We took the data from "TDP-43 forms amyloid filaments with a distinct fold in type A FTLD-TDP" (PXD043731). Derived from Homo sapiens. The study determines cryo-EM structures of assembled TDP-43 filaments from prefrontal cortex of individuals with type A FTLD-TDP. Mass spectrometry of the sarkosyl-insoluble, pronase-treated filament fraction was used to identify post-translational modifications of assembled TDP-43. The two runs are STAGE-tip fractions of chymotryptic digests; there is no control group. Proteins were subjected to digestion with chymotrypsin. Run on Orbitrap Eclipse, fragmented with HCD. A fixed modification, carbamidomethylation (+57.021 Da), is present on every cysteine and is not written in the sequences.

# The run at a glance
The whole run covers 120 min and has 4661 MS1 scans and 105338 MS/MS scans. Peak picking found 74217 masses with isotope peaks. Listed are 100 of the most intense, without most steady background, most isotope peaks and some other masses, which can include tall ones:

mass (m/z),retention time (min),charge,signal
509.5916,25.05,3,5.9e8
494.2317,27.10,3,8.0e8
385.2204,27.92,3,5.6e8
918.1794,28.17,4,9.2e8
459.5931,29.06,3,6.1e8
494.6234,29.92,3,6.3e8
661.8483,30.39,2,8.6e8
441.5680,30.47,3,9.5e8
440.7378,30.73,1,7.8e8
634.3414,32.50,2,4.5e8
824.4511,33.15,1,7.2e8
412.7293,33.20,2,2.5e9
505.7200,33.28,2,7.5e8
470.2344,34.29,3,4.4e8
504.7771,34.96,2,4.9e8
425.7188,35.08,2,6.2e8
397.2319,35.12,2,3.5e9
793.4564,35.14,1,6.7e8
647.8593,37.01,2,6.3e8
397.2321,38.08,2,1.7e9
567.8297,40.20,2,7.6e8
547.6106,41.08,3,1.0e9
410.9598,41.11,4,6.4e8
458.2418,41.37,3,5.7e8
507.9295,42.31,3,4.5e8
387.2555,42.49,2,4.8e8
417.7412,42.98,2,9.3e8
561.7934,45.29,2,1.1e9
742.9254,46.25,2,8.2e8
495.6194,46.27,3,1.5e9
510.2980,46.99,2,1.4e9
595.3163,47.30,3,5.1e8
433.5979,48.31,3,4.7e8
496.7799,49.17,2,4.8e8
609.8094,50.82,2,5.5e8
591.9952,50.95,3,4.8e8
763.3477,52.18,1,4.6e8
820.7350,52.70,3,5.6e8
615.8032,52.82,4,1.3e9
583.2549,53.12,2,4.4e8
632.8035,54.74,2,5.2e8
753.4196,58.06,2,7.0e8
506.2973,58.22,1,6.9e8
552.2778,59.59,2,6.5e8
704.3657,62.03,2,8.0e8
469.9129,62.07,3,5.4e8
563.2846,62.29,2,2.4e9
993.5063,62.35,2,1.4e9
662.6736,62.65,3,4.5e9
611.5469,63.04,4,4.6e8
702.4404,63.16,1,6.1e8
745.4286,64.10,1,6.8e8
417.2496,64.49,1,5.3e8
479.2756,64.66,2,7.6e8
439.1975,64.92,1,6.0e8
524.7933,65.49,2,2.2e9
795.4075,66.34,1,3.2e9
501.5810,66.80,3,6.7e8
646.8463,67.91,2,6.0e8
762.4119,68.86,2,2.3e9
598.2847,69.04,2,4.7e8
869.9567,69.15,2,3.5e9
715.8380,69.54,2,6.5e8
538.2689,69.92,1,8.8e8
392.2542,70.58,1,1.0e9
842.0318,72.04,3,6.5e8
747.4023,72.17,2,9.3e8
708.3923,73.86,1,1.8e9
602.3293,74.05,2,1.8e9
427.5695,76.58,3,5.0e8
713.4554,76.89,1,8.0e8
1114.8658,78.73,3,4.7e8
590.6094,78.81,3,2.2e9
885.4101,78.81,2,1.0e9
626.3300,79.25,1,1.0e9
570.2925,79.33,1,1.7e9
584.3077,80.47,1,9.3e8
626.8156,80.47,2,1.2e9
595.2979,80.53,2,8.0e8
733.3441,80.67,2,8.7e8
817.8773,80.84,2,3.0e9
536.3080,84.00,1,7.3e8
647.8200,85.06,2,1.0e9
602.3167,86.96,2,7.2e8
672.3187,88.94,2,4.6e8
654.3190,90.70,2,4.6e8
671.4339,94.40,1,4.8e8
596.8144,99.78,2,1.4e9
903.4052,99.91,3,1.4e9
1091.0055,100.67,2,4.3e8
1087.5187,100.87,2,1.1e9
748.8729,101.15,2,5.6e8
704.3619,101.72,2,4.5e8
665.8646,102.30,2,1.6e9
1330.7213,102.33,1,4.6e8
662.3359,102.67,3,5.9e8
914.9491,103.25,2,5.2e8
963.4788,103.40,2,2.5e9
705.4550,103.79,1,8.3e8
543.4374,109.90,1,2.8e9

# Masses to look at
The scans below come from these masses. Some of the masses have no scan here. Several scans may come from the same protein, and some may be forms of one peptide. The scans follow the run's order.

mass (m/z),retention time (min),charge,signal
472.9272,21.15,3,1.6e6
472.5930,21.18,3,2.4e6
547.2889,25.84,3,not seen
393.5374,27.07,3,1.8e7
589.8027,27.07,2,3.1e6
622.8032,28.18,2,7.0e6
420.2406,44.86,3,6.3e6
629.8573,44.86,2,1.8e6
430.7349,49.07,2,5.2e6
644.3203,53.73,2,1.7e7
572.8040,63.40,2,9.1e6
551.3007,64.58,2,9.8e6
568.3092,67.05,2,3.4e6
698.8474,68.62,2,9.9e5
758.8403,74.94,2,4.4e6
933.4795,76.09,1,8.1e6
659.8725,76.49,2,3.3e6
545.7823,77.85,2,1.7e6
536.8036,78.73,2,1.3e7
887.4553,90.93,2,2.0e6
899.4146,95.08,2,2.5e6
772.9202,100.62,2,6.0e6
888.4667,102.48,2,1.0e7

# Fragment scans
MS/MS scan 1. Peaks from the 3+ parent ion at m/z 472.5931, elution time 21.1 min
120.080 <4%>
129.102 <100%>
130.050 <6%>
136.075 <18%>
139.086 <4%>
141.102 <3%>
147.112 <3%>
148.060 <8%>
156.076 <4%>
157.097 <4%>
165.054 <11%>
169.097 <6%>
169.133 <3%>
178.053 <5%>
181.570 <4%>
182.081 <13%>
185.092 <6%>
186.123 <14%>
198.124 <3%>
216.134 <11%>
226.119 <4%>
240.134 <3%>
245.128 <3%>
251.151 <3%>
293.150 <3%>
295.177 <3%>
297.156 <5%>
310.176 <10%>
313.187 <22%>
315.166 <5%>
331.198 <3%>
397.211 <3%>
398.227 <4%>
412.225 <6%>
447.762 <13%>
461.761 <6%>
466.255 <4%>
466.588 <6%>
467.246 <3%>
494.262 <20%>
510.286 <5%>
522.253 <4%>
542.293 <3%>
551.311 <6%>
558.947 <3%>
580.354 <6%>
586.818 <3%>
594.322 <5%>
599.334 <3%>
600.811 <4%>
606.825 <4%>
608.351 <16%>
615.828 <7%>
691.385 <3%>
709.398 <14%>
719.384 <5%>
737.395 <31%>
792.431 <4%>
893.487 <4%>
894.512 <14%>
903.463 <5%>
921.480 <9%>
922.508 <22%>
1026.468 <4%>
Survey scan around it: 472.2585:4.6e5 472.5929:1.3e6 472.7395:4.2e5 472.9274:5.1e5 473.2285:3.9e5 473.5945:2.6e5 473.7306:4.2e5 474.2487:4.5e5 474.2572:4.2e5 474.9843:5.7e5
Leading candidate: GKEGPRTPVPSKY [0.99]
Identified fragments: y1 (182.081), y2 (310.176), y3 (397.211), y4 (494.262), y10++ (551.311), y11++ (615.828), b2 (186.123), b3 (315.166), b8++ (412.225), b9 (922.508), b9++ (461.761), b10++ (510.286), y2-NH3 (293.150), y11-H2O++ (606.825), b2-NH3 (169.097), b3-H2O (297.156), b5-H2O++ (226.119), a9 (894.512), p-H2O+++ (466.588), int(PSK-H2O) (295.177), int(PSK) (313.187), immonium Y (136.075)

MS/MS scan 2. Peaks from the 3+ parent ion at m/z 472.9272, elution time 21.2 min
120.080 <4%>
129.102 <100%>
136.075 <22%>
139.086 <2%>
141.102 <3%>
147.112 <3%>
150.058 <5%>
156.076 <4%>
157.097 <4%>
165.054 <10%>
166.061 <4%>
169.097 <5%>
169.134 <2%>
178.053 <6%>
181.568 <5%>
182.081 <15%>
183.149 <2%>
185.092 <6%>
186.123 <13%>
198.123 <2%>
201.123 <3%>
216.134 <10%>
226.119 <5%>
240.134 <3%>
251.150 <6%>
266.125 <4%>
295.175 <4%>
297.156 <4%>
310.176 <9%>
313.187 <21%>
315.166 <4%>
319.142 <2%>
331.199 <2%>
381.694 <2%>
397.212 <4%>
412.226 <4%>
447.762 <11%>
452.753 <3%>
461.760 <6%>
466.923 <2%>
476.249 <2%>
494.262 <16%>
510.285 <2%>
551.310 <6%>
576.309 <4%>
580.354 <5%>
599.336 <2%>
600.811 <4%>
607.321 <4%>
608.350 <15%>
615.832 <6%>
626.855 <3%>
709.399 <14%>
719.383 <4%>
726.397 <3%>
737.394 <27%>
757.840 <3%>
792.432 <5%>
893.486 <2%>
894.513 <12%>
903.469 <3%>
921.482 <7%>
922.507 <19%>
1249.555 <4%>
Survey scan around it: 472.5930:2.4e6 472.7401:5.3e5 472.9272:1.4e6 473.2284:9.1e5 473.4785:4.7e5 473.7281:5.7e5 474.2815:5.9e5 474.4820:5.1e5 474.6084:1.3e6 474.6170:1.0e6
Leading candidate: GKEGPRTPVPSKY isolated at M+1 [0.99]
Identified fragments: y1 (182.081), y2 (310.176), y3 (397.212), y4 (494.262), y10++ (551.310), y11++ (615.832), b2 (186.123), b3 (315.166), b7 (726.397), b8++ (412.226), b9 (922.507), b9++ (461.760), b10++ (510.285), y4-H2O (476.249), y5-NH3 (576.309), b2-NH3 (169.097), b3-H2O (297.156), b5-H2O++ (226.119), b6-H2O (607.321), b9-H2O++ (452.753), a9 (894.513), p-NH3+++ (466.923), int(PSK-H2O) (295.175), int(PSK) (313.187), immonium Y (136.075)

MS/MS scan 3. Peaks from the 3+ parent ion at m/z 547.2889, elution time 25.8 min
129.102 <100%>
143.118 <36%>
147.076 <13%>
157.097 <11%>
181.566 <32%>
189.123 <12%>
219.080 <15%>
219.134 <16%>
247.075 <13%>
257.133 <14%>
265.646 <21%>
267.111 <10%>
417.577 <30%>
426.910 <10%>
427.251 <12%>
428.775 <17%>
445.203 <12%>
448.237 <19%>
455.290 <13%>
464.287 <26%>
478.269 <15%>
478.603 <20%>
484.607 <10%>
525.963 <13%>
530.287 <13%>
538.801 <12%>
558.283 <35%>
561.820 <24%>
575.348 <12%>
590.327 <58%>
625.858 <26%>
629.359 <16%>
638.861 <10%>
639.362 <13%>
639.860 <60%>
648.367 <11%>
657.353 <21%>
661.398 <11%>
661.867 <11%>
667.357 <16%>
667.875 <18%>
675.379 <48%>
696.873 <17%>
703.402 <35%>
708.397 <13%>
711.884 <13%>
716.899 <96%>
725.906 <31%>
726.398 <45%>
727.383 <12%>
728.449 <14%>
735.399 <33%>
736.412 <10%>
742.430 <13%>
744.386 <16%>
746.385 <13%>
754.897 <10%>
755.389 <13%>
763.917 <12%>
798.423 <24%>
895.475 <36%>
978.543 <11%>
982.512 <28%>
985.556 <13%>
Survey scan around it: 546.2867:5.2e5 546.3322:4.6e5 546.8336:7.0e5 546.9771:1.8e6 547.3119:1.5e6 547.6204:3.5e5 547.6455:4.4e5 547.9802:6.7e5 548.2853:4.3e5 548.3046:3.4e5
Leading candidate: QRCIVSPAGRHSASL isolated at M+1 [0.99]
Identified fragments: y2 (219.134), y7 (727.383), y8 (798.423), y9 (895.475), y9++ (448.237), y10 (982.512), b3 (445.203), b4 (558.283), b5 (657.353), b6 (744.386), a4 (530.287), a5 (629.359)

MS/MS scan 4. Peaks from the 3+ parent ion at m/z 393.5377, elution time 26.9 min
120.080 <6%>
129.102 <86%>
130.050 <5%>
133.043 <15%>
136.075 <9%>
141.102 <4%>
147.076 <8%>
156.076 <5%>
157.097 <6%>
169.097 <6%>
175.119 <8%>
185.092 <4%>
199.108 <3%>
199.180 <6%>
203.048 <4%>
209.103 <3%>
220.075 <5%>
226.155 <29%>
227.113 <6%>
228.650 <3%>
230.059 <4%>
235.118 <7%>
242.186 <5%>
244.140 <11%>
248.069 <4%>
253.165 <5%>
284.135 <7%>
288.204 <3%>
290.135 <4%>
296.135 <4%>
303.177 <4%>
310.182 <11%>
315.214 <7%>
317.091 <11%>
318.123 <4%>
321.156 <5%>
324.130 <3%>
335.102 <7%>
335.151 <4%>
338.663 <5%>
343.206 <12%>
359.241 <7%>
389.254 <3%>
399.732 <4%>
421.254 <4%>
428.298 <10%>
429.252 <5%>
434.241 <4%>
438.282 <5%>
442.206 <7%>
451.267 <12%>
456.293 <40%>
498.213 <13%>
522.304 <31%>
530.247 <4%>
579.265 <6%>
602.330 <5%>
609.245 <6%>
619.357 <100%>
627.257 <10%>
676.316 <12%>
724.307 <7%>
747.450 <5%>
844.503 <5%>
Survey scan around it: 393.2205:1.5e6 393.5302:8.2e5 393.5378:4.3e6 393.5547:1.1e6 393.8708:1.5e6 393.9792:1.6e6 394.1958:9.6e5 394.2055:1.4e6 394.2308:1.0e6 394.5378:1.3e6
Leading candidate: CSSPKPALRY [0.99]
Identified fragments: y3 (451.267), y4 (522.304), y5 (619.357), y5++ (310.182), y6 (747.450), y7 (844.503), b2 (248.069), b3 (335.102), y2-NH3 (321.156), y3-NH3 (434.241), y5-NH3 (602.330), b2-H2O (230.059), b3-H2O (317.091), a1 (133.043), a2 (220.075), int(PALR) (438.282), immonium Y (136.075)

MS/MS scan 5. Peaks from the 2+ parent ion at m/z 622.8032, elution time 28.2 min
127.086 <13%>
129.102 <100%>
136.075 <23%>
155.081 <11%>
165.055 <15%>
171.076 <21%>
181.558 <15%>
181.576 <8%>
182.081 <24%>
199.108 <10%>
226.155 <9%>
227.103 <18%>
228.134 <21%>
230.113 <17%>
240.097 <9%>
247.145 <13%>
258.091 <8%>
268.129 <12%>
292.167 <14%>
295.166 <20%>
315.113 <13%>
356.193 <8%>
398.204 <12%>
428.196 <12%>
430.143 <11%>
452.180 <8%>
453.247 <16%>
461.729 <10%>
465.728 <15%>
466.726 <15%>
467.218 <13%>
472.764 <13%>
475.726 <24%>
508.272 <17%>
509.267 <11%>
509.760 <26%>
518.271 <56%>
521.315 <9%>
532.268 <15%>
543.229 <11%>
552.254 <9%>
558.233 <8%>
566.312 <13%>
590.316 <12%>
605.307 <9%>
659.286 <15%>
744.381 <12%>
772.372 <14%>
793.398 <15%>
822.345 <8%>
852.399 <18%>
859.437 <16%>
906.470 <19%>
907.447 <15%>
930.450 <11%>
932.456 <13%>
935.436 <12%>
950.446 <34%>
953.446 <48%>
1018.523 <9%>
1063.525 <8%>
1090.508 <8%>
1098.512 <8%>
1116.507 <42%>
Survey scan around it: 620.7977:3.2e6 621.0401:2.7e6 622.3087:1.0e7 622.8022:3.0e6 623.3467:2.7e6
Leading candidate: KYTKDGPCIY [0.99]
Identified fragments: y1 (182.081), y2 (295.166), y4 (552.254), y7 (852.399), y8 (953.446), y9 (1116.507), b2 (292.167), b4 (521.315), b8 (950.446), b8++ (475.726), b9 (1063.525), b9++ (532.268), y8-H2O (935.436), b8-H2O++ (466.726), b8-NH3++ (467.218), int(GPC) (315.113), int(KDGP) (398.204), int(GPCI) (428.196), int(DGPC) (430.143), immonium Y (136.075)

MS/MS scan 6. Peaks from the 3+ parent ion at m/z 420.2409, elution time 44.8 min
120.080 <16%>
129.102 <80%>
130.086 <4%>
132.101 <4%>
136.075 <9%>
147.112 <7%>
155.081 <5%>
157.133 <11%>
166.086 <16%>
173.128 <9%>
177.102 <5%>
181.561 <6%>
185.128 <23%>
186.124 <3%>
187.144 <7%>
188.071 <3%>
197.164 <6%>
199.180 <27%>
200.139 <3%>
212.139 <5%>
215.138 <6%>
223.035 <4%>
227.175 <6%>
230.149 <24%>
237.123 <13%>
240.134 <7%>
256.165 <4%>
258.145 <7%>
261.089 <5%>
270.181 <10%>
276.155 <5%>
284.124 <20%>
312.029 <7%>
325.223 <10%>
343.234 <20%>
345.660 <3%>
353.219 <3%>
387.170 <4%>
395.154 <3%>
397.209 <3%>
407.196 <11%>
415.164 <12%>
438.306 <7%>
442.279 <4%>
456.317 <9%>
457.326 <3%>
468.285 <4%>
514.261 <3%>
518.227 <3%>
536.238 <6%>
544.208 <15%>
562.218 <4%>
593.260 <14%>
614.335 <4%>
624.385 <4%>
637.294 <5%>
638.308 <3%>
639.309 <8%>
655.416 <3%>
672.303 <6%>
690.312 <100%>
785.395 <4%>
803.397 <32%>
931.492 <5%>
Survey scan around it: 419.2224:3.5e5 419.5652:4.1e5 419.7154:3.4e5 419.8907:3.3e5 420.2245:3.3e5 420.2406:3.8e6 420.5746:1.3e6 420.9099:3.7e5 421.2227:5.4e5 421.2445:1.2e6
Leading candidate: ILTKLPGEMEK [0.99]
Identified fragments: y1 (147.112), y2 (276.155), y3 (407.196), y4 (536.238), y5 (593.260), y6 (690.312), y6++ (345.660), y7 (803.397), y8 (931.492), b2 (227.175), b4 (456.317), y1-H2O (129.102), y1-NH3 (130.086), y2-H2O (258.145), y4-H2O (518.227), y6-H2O (672.303), b4-H2O (438.306), a2 (199.180), int(PGE) (284.124), int(LTK-H2O) (325.223), int(LTK) (343.234), int(LPGE) (397.209), int(PGEM) (415.164), int(PGEME) (544.208)

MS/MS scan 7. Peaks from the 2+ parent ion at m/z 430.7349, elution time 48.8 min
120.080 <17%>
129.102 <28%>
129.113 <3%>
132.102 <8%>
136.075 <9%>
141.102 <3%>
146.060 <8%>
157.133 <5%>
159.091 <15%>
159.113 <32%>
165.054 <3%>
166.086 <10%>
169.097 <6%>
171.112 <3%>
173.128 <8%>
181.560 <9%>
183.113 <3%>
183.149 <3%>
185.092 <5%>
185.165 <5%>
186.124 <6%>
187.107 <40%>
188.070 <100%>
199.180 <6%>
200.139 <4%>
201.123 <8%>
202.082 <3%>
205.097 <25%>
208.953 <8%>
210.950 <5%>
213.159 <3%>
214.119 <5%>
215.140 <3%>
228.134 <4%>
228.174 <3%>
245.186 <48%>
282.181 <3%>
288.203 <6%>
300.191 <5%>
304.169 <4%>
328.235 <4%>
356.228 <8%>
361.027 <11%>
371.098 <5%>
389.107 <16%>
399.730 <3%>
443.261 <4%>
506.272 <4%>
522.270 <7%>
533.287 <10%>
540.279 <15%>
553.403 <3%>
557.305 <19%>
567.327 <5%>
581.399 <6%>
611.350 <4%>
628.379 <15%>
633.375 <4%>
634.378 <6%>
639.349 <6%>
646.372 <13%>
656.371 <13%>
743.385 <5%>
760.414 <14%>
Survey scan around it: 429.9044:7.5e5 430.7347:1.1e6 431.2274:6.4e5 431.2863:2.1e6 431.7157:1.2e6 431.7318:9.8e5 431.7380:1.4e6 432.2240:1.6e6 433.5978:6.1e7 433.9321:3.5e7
Leading candidate: KGGISNVW [0.99]
Identified fragments: y1 (205.097), y2 (304.169), b2 (186.124), b4 (356.228), b5 (443.261), b6 (557.305), b7 (656.371), b2-NH3 (169.097), b6-NH3 (540.279), b7-NH3 (639.349), a4 (328.235), a7 (628.379), immonium W (159.091)

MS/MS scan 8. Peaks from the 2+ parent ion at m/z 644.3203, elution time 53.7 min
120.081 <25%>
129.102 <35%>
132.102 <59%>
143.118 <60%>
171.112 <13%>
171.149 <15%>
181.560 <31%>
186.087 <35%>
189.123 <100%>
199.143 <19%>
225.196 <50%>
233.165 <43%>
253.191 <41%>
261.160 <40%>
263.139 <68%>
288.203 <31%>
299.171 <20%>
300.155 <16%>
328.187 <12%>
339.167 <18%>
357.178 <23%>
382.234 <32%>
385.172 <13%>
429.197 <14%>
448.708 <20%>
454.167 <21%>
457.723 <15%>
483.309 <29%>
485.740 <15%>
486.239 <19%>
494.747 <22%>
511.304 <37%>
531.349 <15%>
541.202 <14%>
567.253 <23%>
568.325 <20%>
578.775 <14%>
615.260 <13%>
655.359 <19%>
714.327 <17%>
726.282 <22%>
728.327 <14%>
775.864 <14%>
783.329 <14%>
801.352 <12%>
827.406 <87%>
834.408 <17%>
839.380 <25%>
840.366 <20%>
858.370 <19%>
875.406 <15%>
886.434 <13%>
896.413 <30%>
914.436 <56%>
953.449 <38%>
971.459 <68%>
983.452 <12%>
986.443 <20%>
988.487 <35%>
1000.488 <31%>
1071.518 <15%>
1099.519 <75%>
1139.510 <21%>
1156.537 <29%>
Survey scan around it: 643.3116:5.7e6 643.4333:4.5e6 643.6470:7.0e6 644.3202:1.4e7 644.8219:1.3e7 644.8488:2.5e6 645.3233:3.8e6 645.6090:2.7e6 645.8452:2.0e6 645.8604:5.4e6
Leading candidate: IFLHGSGDSGQGL [0.99]
Identified fragments: y1 (132.102), y2 (189.123), b2 (261.160), b4 (511.304), b5 (568.325), b6 (655.359), b6++ (328.187), b8 (827.406), b9 (914.436), b9++ (457.723), b10 (971.459), b10++ (486.239), b11 (1099.519), b12 (1156.537), b12++ (578.775), y2-H2O (171.112), y3-H2O (299.171), y3-NH3 (300.155), y4-NH3 (357.178), b10-H2O (953.449), b12-NH3 (1139.510), a2 (233.165), a4 (483.309), a11 (1071.518), int(GQ) (186.087), immonium F (120.081)

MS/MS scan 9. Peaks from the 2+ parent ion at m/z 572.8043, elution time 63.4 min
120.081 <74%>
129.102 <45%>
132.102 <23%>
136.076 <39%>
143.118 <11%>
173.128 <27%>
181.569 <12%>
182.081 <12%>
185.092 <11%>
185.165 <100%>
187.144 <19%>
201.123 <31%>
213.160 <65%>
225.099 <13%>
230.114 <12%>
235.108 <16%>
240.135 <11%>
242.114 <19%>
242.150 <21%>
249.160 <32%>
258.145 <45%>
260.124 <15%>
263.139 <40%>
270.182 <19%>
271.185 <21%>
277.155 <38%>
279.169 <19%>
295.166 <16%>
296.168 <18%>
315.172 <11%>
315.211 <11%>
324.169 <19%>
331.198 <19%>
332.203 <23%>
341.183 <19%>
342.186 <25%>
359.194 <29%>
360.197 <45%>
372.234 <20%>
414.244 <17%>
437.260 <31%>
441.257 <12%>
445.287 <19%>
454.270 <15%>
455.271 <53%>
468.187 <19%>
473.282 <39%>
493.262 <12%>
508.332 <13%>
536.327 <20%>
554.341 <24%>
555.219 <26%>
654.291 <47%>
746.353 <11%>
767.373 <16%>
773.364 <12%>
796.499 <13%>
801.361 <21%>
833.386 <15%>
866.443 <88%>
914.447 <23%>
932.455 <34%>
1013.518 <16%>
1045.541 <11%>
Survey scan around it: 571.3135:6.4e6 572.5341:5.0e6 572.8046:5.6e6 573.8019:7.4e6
Leading candidate: VLVSHSQDFL [0.99]
Identified fragments: y1 (132.102), y2 (279.169), y6 (746.353), y7 (833.386), y8 (932.455), y9 (1045.541), b2 (213.160), b5 (536.327), b8 (866.443), b9 (1013.518), y8-H2O (914.447), a2 (185.165), a5 (508.332), int(VSH) (324.169), int(HSQD) (468.187), immonium F (120.081)

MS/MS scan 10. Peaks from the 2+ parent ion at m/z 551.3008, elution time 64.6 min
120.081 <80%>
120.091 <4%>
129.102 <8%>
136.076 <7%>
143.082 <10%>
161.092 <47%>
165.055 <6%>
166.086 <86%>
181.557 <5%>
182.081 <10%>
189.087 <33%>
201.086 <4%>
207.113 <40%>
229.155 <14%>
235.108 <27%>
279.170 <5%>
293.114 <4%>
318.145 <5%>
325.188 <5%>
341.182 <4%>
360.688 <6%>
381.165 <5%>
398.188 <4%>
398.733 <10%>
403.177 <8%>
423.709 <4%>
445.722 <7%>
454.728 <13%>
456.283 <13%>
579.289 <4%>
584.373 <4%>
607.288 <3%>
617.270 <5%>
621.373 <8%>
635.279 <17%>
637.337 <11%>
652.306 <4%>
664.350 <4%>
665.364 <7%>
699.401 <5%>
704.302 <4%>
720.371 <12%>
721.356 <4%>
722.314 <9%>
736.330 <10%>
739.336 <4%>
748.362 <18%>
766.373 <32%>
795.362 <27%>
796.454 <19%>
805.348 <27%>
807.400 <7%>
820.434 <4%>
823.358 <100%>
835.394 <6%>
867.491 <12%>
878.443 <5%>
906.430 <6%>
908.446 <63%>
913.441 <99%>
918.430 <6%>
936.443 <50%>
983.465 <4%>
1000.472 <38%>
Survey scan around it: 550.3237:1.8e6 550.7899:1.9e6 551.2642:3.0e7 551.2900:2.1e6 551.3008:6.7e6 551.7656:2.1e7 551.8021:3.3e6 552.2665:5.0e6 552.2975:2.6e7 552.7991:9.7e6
Leading candidate: SFAPDKPGGIL [0.75]
Identified fragments: y5 (456.283), y6 (584.373), y7 (699.401), y8 (796.454), y8++ (398.733), y9 (867.491), b2 (235.108), a2 (207.113), immonium F (120.081)

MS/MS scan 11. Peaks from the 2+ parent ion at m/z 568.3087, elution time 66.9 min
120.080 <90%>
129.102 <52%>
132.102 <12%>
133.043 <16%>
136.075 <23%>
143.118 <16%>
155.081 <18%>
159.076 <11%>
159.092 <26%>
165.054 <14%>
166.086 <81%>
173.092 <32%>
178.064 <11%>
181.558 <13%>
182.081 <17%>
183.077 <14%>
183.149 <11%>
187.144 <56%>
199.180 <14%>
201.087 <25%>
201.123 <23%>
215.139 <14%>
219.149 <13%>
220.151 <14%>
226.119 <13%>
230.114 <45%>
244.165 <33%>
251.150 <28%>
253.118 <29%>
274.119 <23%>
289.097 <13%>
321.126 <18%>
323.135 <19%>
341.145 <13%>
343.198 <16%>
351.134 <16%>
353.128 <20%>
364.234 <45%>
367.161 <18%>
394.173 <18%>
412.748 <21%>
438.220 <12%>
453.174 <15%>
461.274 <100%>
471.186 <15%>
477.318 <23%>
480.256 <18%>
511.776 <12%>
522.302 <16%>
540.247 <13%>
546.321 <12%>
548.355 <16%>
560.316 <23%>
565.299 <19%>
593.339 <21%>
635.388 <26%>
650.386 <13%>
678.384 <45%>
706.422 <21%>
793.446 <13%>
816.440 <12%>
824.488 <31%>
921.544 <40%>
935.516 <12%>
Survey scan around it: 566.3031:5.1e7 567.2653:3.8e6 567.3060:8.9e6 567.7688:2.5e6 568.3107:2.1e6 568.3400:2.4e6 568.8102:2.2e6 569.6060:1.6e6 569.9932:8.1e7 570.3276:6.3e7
Leading candidate: EAASAIIHLPN [0.90]
Identified fragments: y2 (230.114), y3 (343.198), y4 (480.256), y5 (593.339), y6 (706.422), b2 (201.087), b2-H2O (183.077), b4-H2O (341.145), a2 (173.092)

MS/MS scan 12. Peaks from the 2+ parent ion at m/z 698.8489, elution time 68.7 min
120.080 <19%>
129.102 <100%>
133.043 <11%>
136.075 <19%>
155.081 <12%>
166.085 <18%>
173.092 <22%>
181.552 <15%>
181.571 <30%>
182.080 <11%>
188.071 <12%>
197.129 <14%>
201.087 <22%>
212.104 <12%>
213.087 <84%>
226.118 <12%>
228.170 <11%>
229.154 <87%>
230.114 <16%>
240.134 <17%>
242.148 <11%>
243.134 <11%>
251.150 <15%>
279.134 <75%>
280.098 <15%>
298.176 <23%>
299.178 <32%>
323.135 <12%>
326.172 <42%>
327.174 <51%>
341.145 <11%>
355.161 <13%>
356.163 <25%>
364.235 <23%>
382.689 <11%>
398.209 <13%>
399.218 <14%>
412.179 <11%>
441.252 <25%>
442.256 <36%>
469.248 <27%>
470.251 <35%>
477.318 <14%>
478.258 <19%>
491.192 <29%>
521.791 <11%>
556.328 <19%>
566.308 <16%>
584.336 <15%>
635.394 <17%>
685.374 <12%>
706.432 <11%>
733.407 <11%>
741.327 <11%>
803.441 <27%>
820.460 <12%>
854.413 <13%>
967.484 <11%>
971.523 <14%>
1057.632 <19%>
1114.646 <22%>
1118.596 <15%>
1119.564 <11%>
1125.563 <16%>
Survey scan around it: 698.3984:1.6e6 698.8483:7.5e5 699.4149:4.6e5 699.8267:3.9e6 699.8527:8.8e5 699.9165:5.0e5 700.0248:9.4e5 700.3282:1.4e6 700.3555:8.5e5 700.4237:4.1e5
Relative to scan 11, the neutral mass is about 261.08 Da heavier. The peaks in common include that scan's b2. Moved by the same mass: scan 11's y2 to 491.192 (y4 here), y4 to 741.327 (y6 here), y5 to 854.413 (y7 here), y6 to 967.484 (y8 here).
Leading candidate: EAASAIIHLPNCT [0.90]
Identified fragments: y2 (280.098), y4 (491.192), y6 (741.327), y7 (854.413), y8 (967.484), y10 (1125.563), b2 (201.087), b4-H2O (341.145), b5-H2O (412.179), a2 (173.092), immonium C(cam) (133.043)

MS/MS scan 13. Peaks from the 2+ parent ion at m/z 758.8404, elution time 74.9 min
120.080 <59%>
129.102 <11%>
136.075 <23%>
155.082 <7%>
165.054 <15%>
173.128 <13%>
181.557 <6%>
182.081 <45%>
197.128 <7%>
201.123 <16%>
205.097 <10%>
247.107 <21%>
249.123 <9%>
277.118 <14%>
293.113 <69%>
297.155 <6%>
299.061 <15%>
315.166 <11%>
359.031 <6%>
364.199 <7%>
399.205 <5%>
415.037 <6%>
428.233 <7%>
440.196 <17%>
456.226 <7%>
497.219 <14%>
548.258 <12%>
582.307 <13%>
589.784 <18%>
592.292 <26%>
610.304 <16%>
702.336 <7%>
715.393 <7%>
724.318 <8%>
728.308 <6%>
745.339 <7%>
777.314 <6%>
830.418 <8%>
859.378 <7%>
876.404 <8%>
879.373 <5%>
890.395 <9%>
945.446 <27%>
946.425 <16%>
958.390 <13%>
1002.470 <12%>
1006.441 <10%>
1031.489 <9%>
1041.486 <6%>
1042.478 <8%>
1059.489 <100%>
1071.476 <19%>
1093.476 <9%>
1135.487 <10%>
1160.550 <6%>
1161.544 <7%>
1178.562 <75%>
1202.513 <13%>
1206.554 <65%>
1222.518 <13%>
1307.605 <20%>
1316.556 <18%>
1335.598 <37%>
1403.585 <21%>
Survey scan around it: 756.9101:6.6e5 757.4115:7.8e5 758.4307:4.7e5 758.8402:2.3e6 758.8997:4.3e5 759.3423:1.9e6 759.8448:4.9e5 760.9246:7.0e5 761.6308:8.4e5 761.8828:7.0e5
Leading candidate: LSNMLRDDGGFEY [0.99]
Identified fragments: y1 (182.081), y8 (958.390), y9 (1071.476), y10 (1202.513), y11 (1316.556), y12 (1403.585), b2 (201.123), b3 (315.166), b6 (715.393), b7 (830.418), b8 (945.446), b9 (1002.470), b10 (1059.489), b11 (1206.554), b12 (1335.598), y2-H2O (293.113), b3-H2O (297.155), b10-H2O (1041.486), a2 (173.128), a10 (1031.489), a11 (1178.562), a12 (1307.605), int(GF) (205.097), int(FE-CO) (249.123), int(FE) (277.118), immonium F (120.080), immonium Y (136.075)

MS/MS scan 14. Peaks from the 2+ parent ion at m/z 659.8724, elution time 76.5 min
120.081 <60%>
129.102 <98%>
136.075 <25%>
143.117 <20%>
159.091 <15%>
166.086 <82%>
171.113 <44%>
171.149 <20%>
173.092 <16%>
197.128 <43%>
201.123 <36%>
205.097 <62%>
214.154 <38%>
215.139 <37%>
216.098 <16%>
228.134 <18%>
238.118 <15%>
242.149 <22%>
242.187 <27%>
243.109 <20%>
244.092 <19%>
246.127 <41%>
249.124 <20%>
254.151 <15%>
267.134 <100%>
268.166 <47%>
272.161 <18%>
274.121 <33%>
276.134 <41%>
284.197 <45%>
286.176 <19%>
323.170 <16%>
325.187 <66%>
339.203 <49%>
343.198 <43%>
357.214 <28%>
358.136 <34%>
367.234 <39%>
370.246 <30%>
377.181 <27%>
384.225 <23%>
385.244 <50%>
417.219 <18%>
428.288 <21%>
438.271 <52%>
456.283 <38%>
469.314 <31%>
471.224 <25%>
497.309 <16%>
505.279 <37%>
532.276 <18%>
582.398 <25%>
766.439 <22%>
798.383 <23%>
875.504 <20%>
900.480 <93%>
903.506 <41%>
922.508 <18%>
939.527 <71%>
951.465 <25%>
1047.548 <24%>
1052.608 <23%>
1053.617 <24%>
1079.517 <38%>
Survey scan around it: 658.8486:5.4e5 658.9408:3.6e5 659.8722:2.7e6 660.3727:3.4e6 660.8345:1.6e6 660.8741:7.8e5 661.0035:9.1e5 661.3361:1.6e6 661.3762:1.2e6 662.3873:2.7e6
Leading candidate: IKQVLNQDLTF [0.99]
Identified fragments: y1 (166.086), y2 (267.134), b2 (242.187), b3 (370.246), b4 (469.314), b5 (582.398), b8 (939.527), b9 (1052.608), y2-H2O (249.124), b8-NH3 (922.508), int(NQD) (358.136), int(LNQD) (471.224), immonium F (120.081), b9 M+1 (1053.617)

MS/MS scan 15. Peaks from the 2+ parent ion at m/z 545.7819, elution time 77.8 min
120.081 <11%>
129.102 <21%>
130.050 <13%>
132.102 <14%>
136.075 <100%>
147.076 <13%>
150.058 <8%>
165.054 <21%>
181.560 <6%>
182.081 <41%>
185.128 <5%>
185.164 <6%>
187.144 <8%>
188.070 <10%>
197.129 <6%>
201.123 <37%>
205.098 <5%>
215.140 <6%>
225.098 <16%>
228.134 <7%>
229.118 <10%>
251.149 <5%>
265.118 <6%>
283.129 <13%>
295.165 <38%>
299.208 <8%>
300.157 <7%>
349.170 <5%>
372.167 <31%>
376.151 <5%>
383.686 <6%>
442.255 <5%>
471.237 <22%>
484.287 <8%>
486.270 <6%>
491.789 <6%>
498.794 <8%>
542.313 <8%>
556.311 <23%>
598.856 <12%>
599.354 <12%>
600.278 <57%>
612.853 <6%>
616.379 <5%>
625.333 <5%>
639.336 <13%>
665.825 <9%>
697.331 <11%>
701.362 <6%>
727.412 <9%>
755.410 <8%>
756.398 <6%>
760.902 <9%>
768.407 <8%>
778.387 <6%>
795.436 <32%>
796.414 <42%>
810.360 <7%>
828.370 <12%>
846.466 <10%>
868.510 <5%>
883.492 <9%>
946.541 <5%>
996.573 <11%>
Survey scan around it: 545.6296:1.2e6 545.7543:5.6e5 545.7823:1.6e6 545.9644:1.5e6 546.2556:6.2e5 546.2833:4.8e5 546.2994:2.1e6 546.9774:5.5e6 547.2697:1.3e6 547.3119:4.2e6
Leading candidate: SHFVEPVYL [0.99]
Identified fragments: y1 (132.102), y2 (295.165), b2 (225.098), b3 (372.167), b4 (471.237), b5 (600.278), b6 (697.331), b6++ (349.170), b7-H2O (778.387), immonium F (120.081), immonium Y (136.075)

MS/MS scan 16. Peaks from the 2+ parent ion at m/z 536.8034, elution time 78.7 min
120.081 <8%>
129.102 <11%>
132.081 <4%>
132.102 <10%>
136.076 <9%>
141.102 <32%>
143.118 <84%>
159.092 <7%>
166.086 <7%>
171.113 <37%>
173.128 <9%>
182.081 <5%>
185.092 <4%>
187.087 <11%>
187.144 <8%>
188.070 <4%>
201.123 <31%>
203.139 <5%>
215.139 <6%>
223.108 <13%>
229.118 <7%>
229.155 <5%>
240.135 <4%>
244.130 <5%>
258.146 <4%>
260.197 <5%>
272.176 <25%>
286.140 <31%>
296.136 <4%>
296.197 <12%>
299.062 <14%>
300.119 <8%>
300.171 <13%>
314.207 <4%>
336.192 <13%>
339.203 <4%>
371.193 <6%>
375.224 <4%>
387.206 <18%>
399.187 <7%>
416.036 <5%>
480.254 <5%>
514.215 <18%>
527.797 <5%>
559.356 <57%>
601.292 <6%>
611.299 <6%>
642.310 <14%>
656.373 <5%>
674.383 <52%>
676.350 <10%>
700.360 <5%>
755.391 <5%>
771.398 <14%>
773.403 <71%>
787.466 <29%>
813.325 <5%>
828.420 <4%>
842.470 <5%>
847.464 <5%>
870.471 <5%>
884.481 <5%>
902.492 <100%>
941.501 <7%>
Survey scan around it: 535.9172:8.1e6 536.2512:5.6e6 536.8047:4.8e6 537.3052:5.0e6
Leading candidate: GIDLDTRVAL [0.99]
Identified fragments: y1 (132.102), y2 (203.139), y5 (559.356), y6 (674.383), y7 (787.466), y8 (902.492), b2 (171.113), b3 (286.140), b7 (771.398), b8 (870.471), b9 (941.501), y6-H2O (656.373), y8-H2O (884.481), a2 (143.118), a3 (258.146), a8 (842.470), p-H2O++ (527.797), int(ID-CO) (201.123), int(ID) (229.118)

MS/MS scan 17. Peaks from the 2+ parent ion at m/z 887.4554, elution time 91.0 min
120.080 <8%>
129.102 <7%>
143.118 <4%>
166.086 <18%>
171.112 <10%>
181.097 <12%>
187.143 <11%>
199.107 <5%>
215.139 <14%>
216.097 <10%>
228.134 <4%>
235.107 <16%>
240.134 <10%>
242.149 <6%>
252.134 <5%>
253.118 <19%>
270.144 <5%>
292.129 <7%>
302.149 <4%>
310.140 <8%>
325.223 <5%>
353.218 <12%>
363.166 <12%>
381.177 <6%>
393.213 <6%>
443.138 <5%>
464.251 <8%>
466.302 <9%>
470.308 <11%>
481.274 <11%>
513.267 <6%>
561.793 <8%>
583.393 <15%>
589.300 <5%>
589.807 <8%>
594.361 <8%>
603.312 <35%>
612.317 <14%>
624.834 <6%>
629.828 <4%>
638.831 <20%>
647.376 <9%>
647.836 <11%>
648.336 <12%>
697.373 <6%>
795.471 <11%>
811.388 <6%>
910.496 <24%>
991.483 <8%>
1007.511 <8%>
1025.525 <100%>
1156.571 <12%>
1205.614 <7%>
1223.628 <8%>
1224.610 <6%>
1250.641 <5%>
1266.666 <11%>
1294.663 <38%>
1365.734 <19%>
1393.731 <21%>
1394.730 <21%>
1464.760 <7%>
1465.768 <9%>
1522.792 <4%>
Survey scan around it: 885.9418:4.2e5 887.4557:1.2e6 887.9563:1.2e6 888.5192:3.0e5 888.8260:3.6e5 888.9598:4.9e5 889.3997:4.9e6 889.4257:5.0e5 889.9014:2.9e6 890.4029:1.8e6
Leading candidate: TLVRLPDDDPTAVAGSF [0.99]
Identified fragments: y1 (166.086), y2 (253.118), y3 (310.140), y4 (381.177), b2 (215.139), b4 (470.308), b5 (583.393), b7 (795.471), b8 (910.496), b9 (1025.525), b9++ (513.267), b10++ (561.793), b11 (1223.628), b11++ (612.317), b12 (1294.663), b12++ (647.836), b13 (1393.731), b13++ (697.373), b14 (1464.760), y2-H2O (235.107), y3-H2O (292.129), y4-H2O (363.166), b9-H2O (1007.511), b11-H2O (1205.614), b11-H2O++ (603.312), b12-H2O++ (638.831), a2 (187.143), a12 (1266.666), a13 (1365.734), int(AV-CO) (143.118), int(AV) (171.112), int(PT-H2O) (181.097), int(PT) (199.107), int(AGS) (216.097), int(VAG) (228.134), int(AVA) (242.149), int(PTA-H2O) (252.134), int(PTA) (270.144), int(PDDD) (443.138), immonium F (120.080), b12++ M+1 (648.336), b13 M+1 (1394.730), b14 M+1 (1465.768)

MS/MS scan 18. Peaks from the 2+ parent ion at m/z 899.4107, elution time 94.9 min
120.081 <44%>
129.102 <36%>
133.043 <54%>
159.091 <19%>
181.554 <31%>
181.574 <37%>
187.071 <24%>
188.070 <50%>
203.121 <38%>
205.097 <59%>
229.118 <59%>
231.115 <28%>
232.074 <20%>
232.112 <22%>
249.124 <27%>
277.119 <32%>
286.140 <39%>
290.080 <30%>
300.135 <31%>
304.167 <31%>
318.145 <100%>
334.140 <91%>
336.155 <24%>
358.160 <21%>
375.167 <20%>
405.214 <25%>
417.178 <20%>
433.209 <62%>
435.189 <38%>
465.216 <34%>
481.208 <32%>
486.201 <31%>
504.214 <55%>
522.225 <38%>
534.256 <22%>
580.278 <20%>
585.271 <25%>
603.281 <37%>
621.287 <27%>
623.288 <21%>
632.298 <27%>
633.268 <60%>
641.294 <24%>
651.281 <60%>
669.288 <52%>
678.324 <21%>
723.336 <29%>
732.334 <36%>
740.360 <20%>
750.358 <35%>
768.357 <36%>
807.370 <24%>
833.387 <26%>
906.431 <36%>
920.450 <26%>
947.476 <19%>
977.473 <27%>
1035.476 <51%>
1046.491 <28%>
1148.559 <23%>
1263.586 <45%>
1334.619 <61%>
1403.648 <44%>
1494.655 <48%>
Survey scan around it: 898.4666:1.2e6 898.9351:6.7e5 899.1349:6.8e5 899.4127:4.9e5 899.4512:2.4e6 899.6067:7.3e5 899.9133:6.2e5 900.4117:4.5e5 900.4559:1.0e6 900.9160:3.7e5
Leading candidate: LDEPTNHLDLDACVW [0.99]
Identified fragments: y1 (205.097), y2 (304.167), b2 (229.118), b3 (358.160), b7 (807.370), b8 (920.450), b9 (1035.476), b10 (1148.559), b11 (1263.586), b11++ (632.298), b12 (1334.619), b13 (1494.655), b11-H2O++ (623.288), int(PTNHLD) (678.324), immonium C(cam) (133.043), immonium W (159.091)

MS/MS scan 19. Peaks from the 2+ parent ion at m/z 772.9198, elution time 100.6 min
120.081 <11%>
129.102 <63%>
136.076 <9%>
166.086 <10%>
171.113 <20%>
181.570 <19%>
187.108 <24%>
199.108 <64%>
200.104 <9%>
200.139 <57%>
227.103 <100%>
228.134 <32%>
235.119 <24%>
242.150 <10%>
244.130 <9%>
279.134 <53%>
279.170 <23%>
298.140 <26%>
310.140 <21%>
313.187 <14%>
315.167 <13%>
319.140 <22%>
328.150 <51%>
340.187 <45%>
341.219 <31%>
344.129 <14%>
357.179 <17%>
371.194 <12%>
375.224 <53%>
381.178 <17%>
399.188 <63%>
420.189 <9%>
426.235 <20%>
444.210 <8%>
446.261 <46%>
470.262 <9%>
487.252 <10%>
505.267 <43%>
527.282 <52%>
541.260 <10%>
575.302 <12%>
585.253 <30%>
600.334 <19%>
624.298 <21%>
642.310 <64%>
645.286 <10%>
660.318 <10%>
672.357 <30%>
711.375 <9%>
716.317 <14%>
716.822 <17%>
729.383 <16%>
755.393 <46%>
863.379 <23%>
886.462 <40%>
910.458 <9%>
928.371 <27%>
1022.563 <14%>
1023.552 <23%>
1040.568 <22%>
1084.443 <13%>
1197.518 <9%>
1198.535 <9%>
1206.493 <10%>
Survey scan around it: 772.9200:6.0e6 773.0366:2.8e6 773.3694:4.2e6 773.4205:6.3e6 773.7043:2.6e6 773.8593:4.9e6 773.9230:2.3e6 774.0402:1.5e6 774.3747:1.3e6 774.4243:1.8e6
Leading candidate: QALQKSN[Deamidated]GVLPELF [0.70]; alternatively QALQ[Deamidated]KSNGVLPELF [0.05]
Identified fragments for the first candidate: y1 (166.086), y2 (279.170), y4 (505.267), b2 (200.104), b3 (313.187), b10 (1040.568), y4-H2O (487.252), y5-H2O (600.334), b9-NH3 (910.458), b10-H2O (1022.563), b10-NH3 (1023.552), immonium F (120.081)

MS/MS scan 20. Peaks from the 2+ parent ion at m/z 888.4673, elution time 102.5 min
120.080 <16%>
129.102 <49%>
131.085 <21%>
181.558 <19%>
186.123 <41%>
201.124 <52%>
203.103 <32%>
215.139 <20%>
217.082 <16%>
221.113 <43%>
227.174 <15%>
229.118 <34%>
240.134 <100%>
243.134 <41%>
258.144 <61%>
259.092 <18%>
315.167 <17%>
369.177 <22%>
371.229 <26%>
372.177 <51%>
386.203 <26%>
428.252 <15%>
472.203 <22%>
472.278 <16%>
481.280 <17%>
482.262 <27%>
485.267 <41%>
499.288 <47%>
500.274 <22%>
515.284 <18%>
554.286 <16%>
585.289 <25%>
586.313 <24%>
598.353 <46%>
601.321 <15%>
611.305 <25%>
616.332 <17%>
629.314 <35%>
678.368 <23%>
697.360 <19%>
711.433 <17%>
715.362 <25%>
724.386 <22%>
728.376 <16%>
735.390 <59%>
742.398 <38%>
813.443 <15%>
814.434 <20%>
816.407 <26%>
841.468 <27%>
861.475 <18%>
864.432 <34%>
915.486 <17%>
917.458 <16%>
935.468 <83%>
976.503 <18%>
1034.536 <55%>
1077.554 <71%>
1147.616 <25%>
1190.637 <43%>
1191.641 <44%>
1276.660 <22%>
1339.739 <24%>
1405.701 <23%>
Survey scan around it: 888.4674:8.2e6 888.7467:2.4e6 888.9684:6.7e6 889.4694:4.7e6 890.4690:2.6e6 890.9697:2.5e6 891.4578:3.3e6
Leading candidate: GSLLEELVAEGKISETT [0.90]
Identified fragments: y2 (221.113), y6 (678.368), y7 (735.390), y8 (864.432), y9 (935.468), y10 (1034.536), y11 (1147.616), y12 (1276.660), y13 (1405.701), b3 (258.144), b4 (371.229), b5 (500.274), b6 (629.314), b7 (742.398), b8 (841.468), b13 (1339.739), y2-H2O (203.103), y9-H2O (917.458), b3-H2O (240.134), b5-H2O (482.262), b6-H2O (611.305), b7-H2O (724.386), a5 (472.278), a6 (601.321), int(GK) (186.123), int(SL) (201.124), int(LE-CO) (215.139), int(SE) (217.082), int(LL) (227.174), int(LE) (243.134), int(EE) (259.092), int(EGK) (315.167), int(LEE) (372.177), int(AEGK) (386.203), int(EGKI) (428.252)

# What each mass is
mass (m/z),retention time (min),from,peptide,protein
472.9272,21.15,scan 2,GKEGPRTPVPSKY isolated at M+1,COPG2
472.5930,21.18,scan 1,GKEGPRTPVPSKY,COPG2
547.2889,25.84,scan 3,QRCIVSPAGRHSASL isolated at M+1,LYPLAL1
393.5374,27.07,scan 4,CSSPKPALRY,COPG2
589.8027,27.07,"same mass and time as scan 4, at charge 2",CSSPKPALRY,COPG2
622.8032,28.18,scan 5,KYTKDGPCIY,ABCF2
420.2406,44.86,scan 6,ILTKLPGEMEK,LYPLAL1
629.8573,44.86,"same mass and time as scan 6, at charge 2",ILTKLPGEMEK,LYPLAL1
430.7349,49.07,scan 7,KGGISNVW,LYPLAL1
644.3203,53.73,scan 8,IFLHGSGDSGQGL,LYPLAL1
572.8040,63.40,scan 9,VLVSHSQDFL,ABCF2
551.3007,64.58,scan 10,SFAPDKPGGIL (uncertain),"PON2, if the peptide is right"
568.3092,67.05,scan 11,EAASAIIHLPN,COPG2
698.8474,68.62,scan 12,EAASAIIHLPNCT,COPG2
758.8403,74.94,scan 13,LSNMLRDDGGFEY,COPG2
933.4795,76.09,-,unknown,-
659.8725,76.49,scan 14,IKQVLNQDLTF,LYPLAL1
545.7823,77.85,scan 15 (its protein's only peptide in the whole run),SHFVEPVYL,ADARB2 (rests on one peptide)
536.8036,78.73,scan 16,GIDLDTRVAL,ABCF2
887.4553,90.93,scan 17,TLVRLPDDDPTAVAGSF,COPG2
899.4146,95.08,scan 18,LDEPTNHLDLDACVW,ABCF2
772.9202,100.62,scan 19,QALQKSN[Deamidated]GVLPELF (uncertain),"LYPLAL1, if the peptide is right"
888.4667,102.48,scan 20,GSLLEELVAEGKISETT,-

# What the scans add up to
- Scans 1, 2, 4, 11, 12, 13 and 17: 6 peptides of Coatomer subunit gamma-2 (COPG2, Q9UBF2). These scans cover residues 269-281, 296-305, 401-413, 460-472 and 705-721 of its 871 residues.
- Scans 3, 6, 7, 8 and 14: 5 peptides of Lysophospholipase-like protein 1 (LYPLAL1, Q5VWZ2). These scans cover residues 10-37, 41-51, 70-77 and 225-235 of its 237 residues. Scan 19 may belong here too.
- Scans 5, 9, 16 and 18: 4 peptides of ATP-binding cassette sub-family F member 2 (ABCF2, Q9UG63). These scans cover residues 252-266, 279-288, 404-413 and 419-428 of its 623 residues.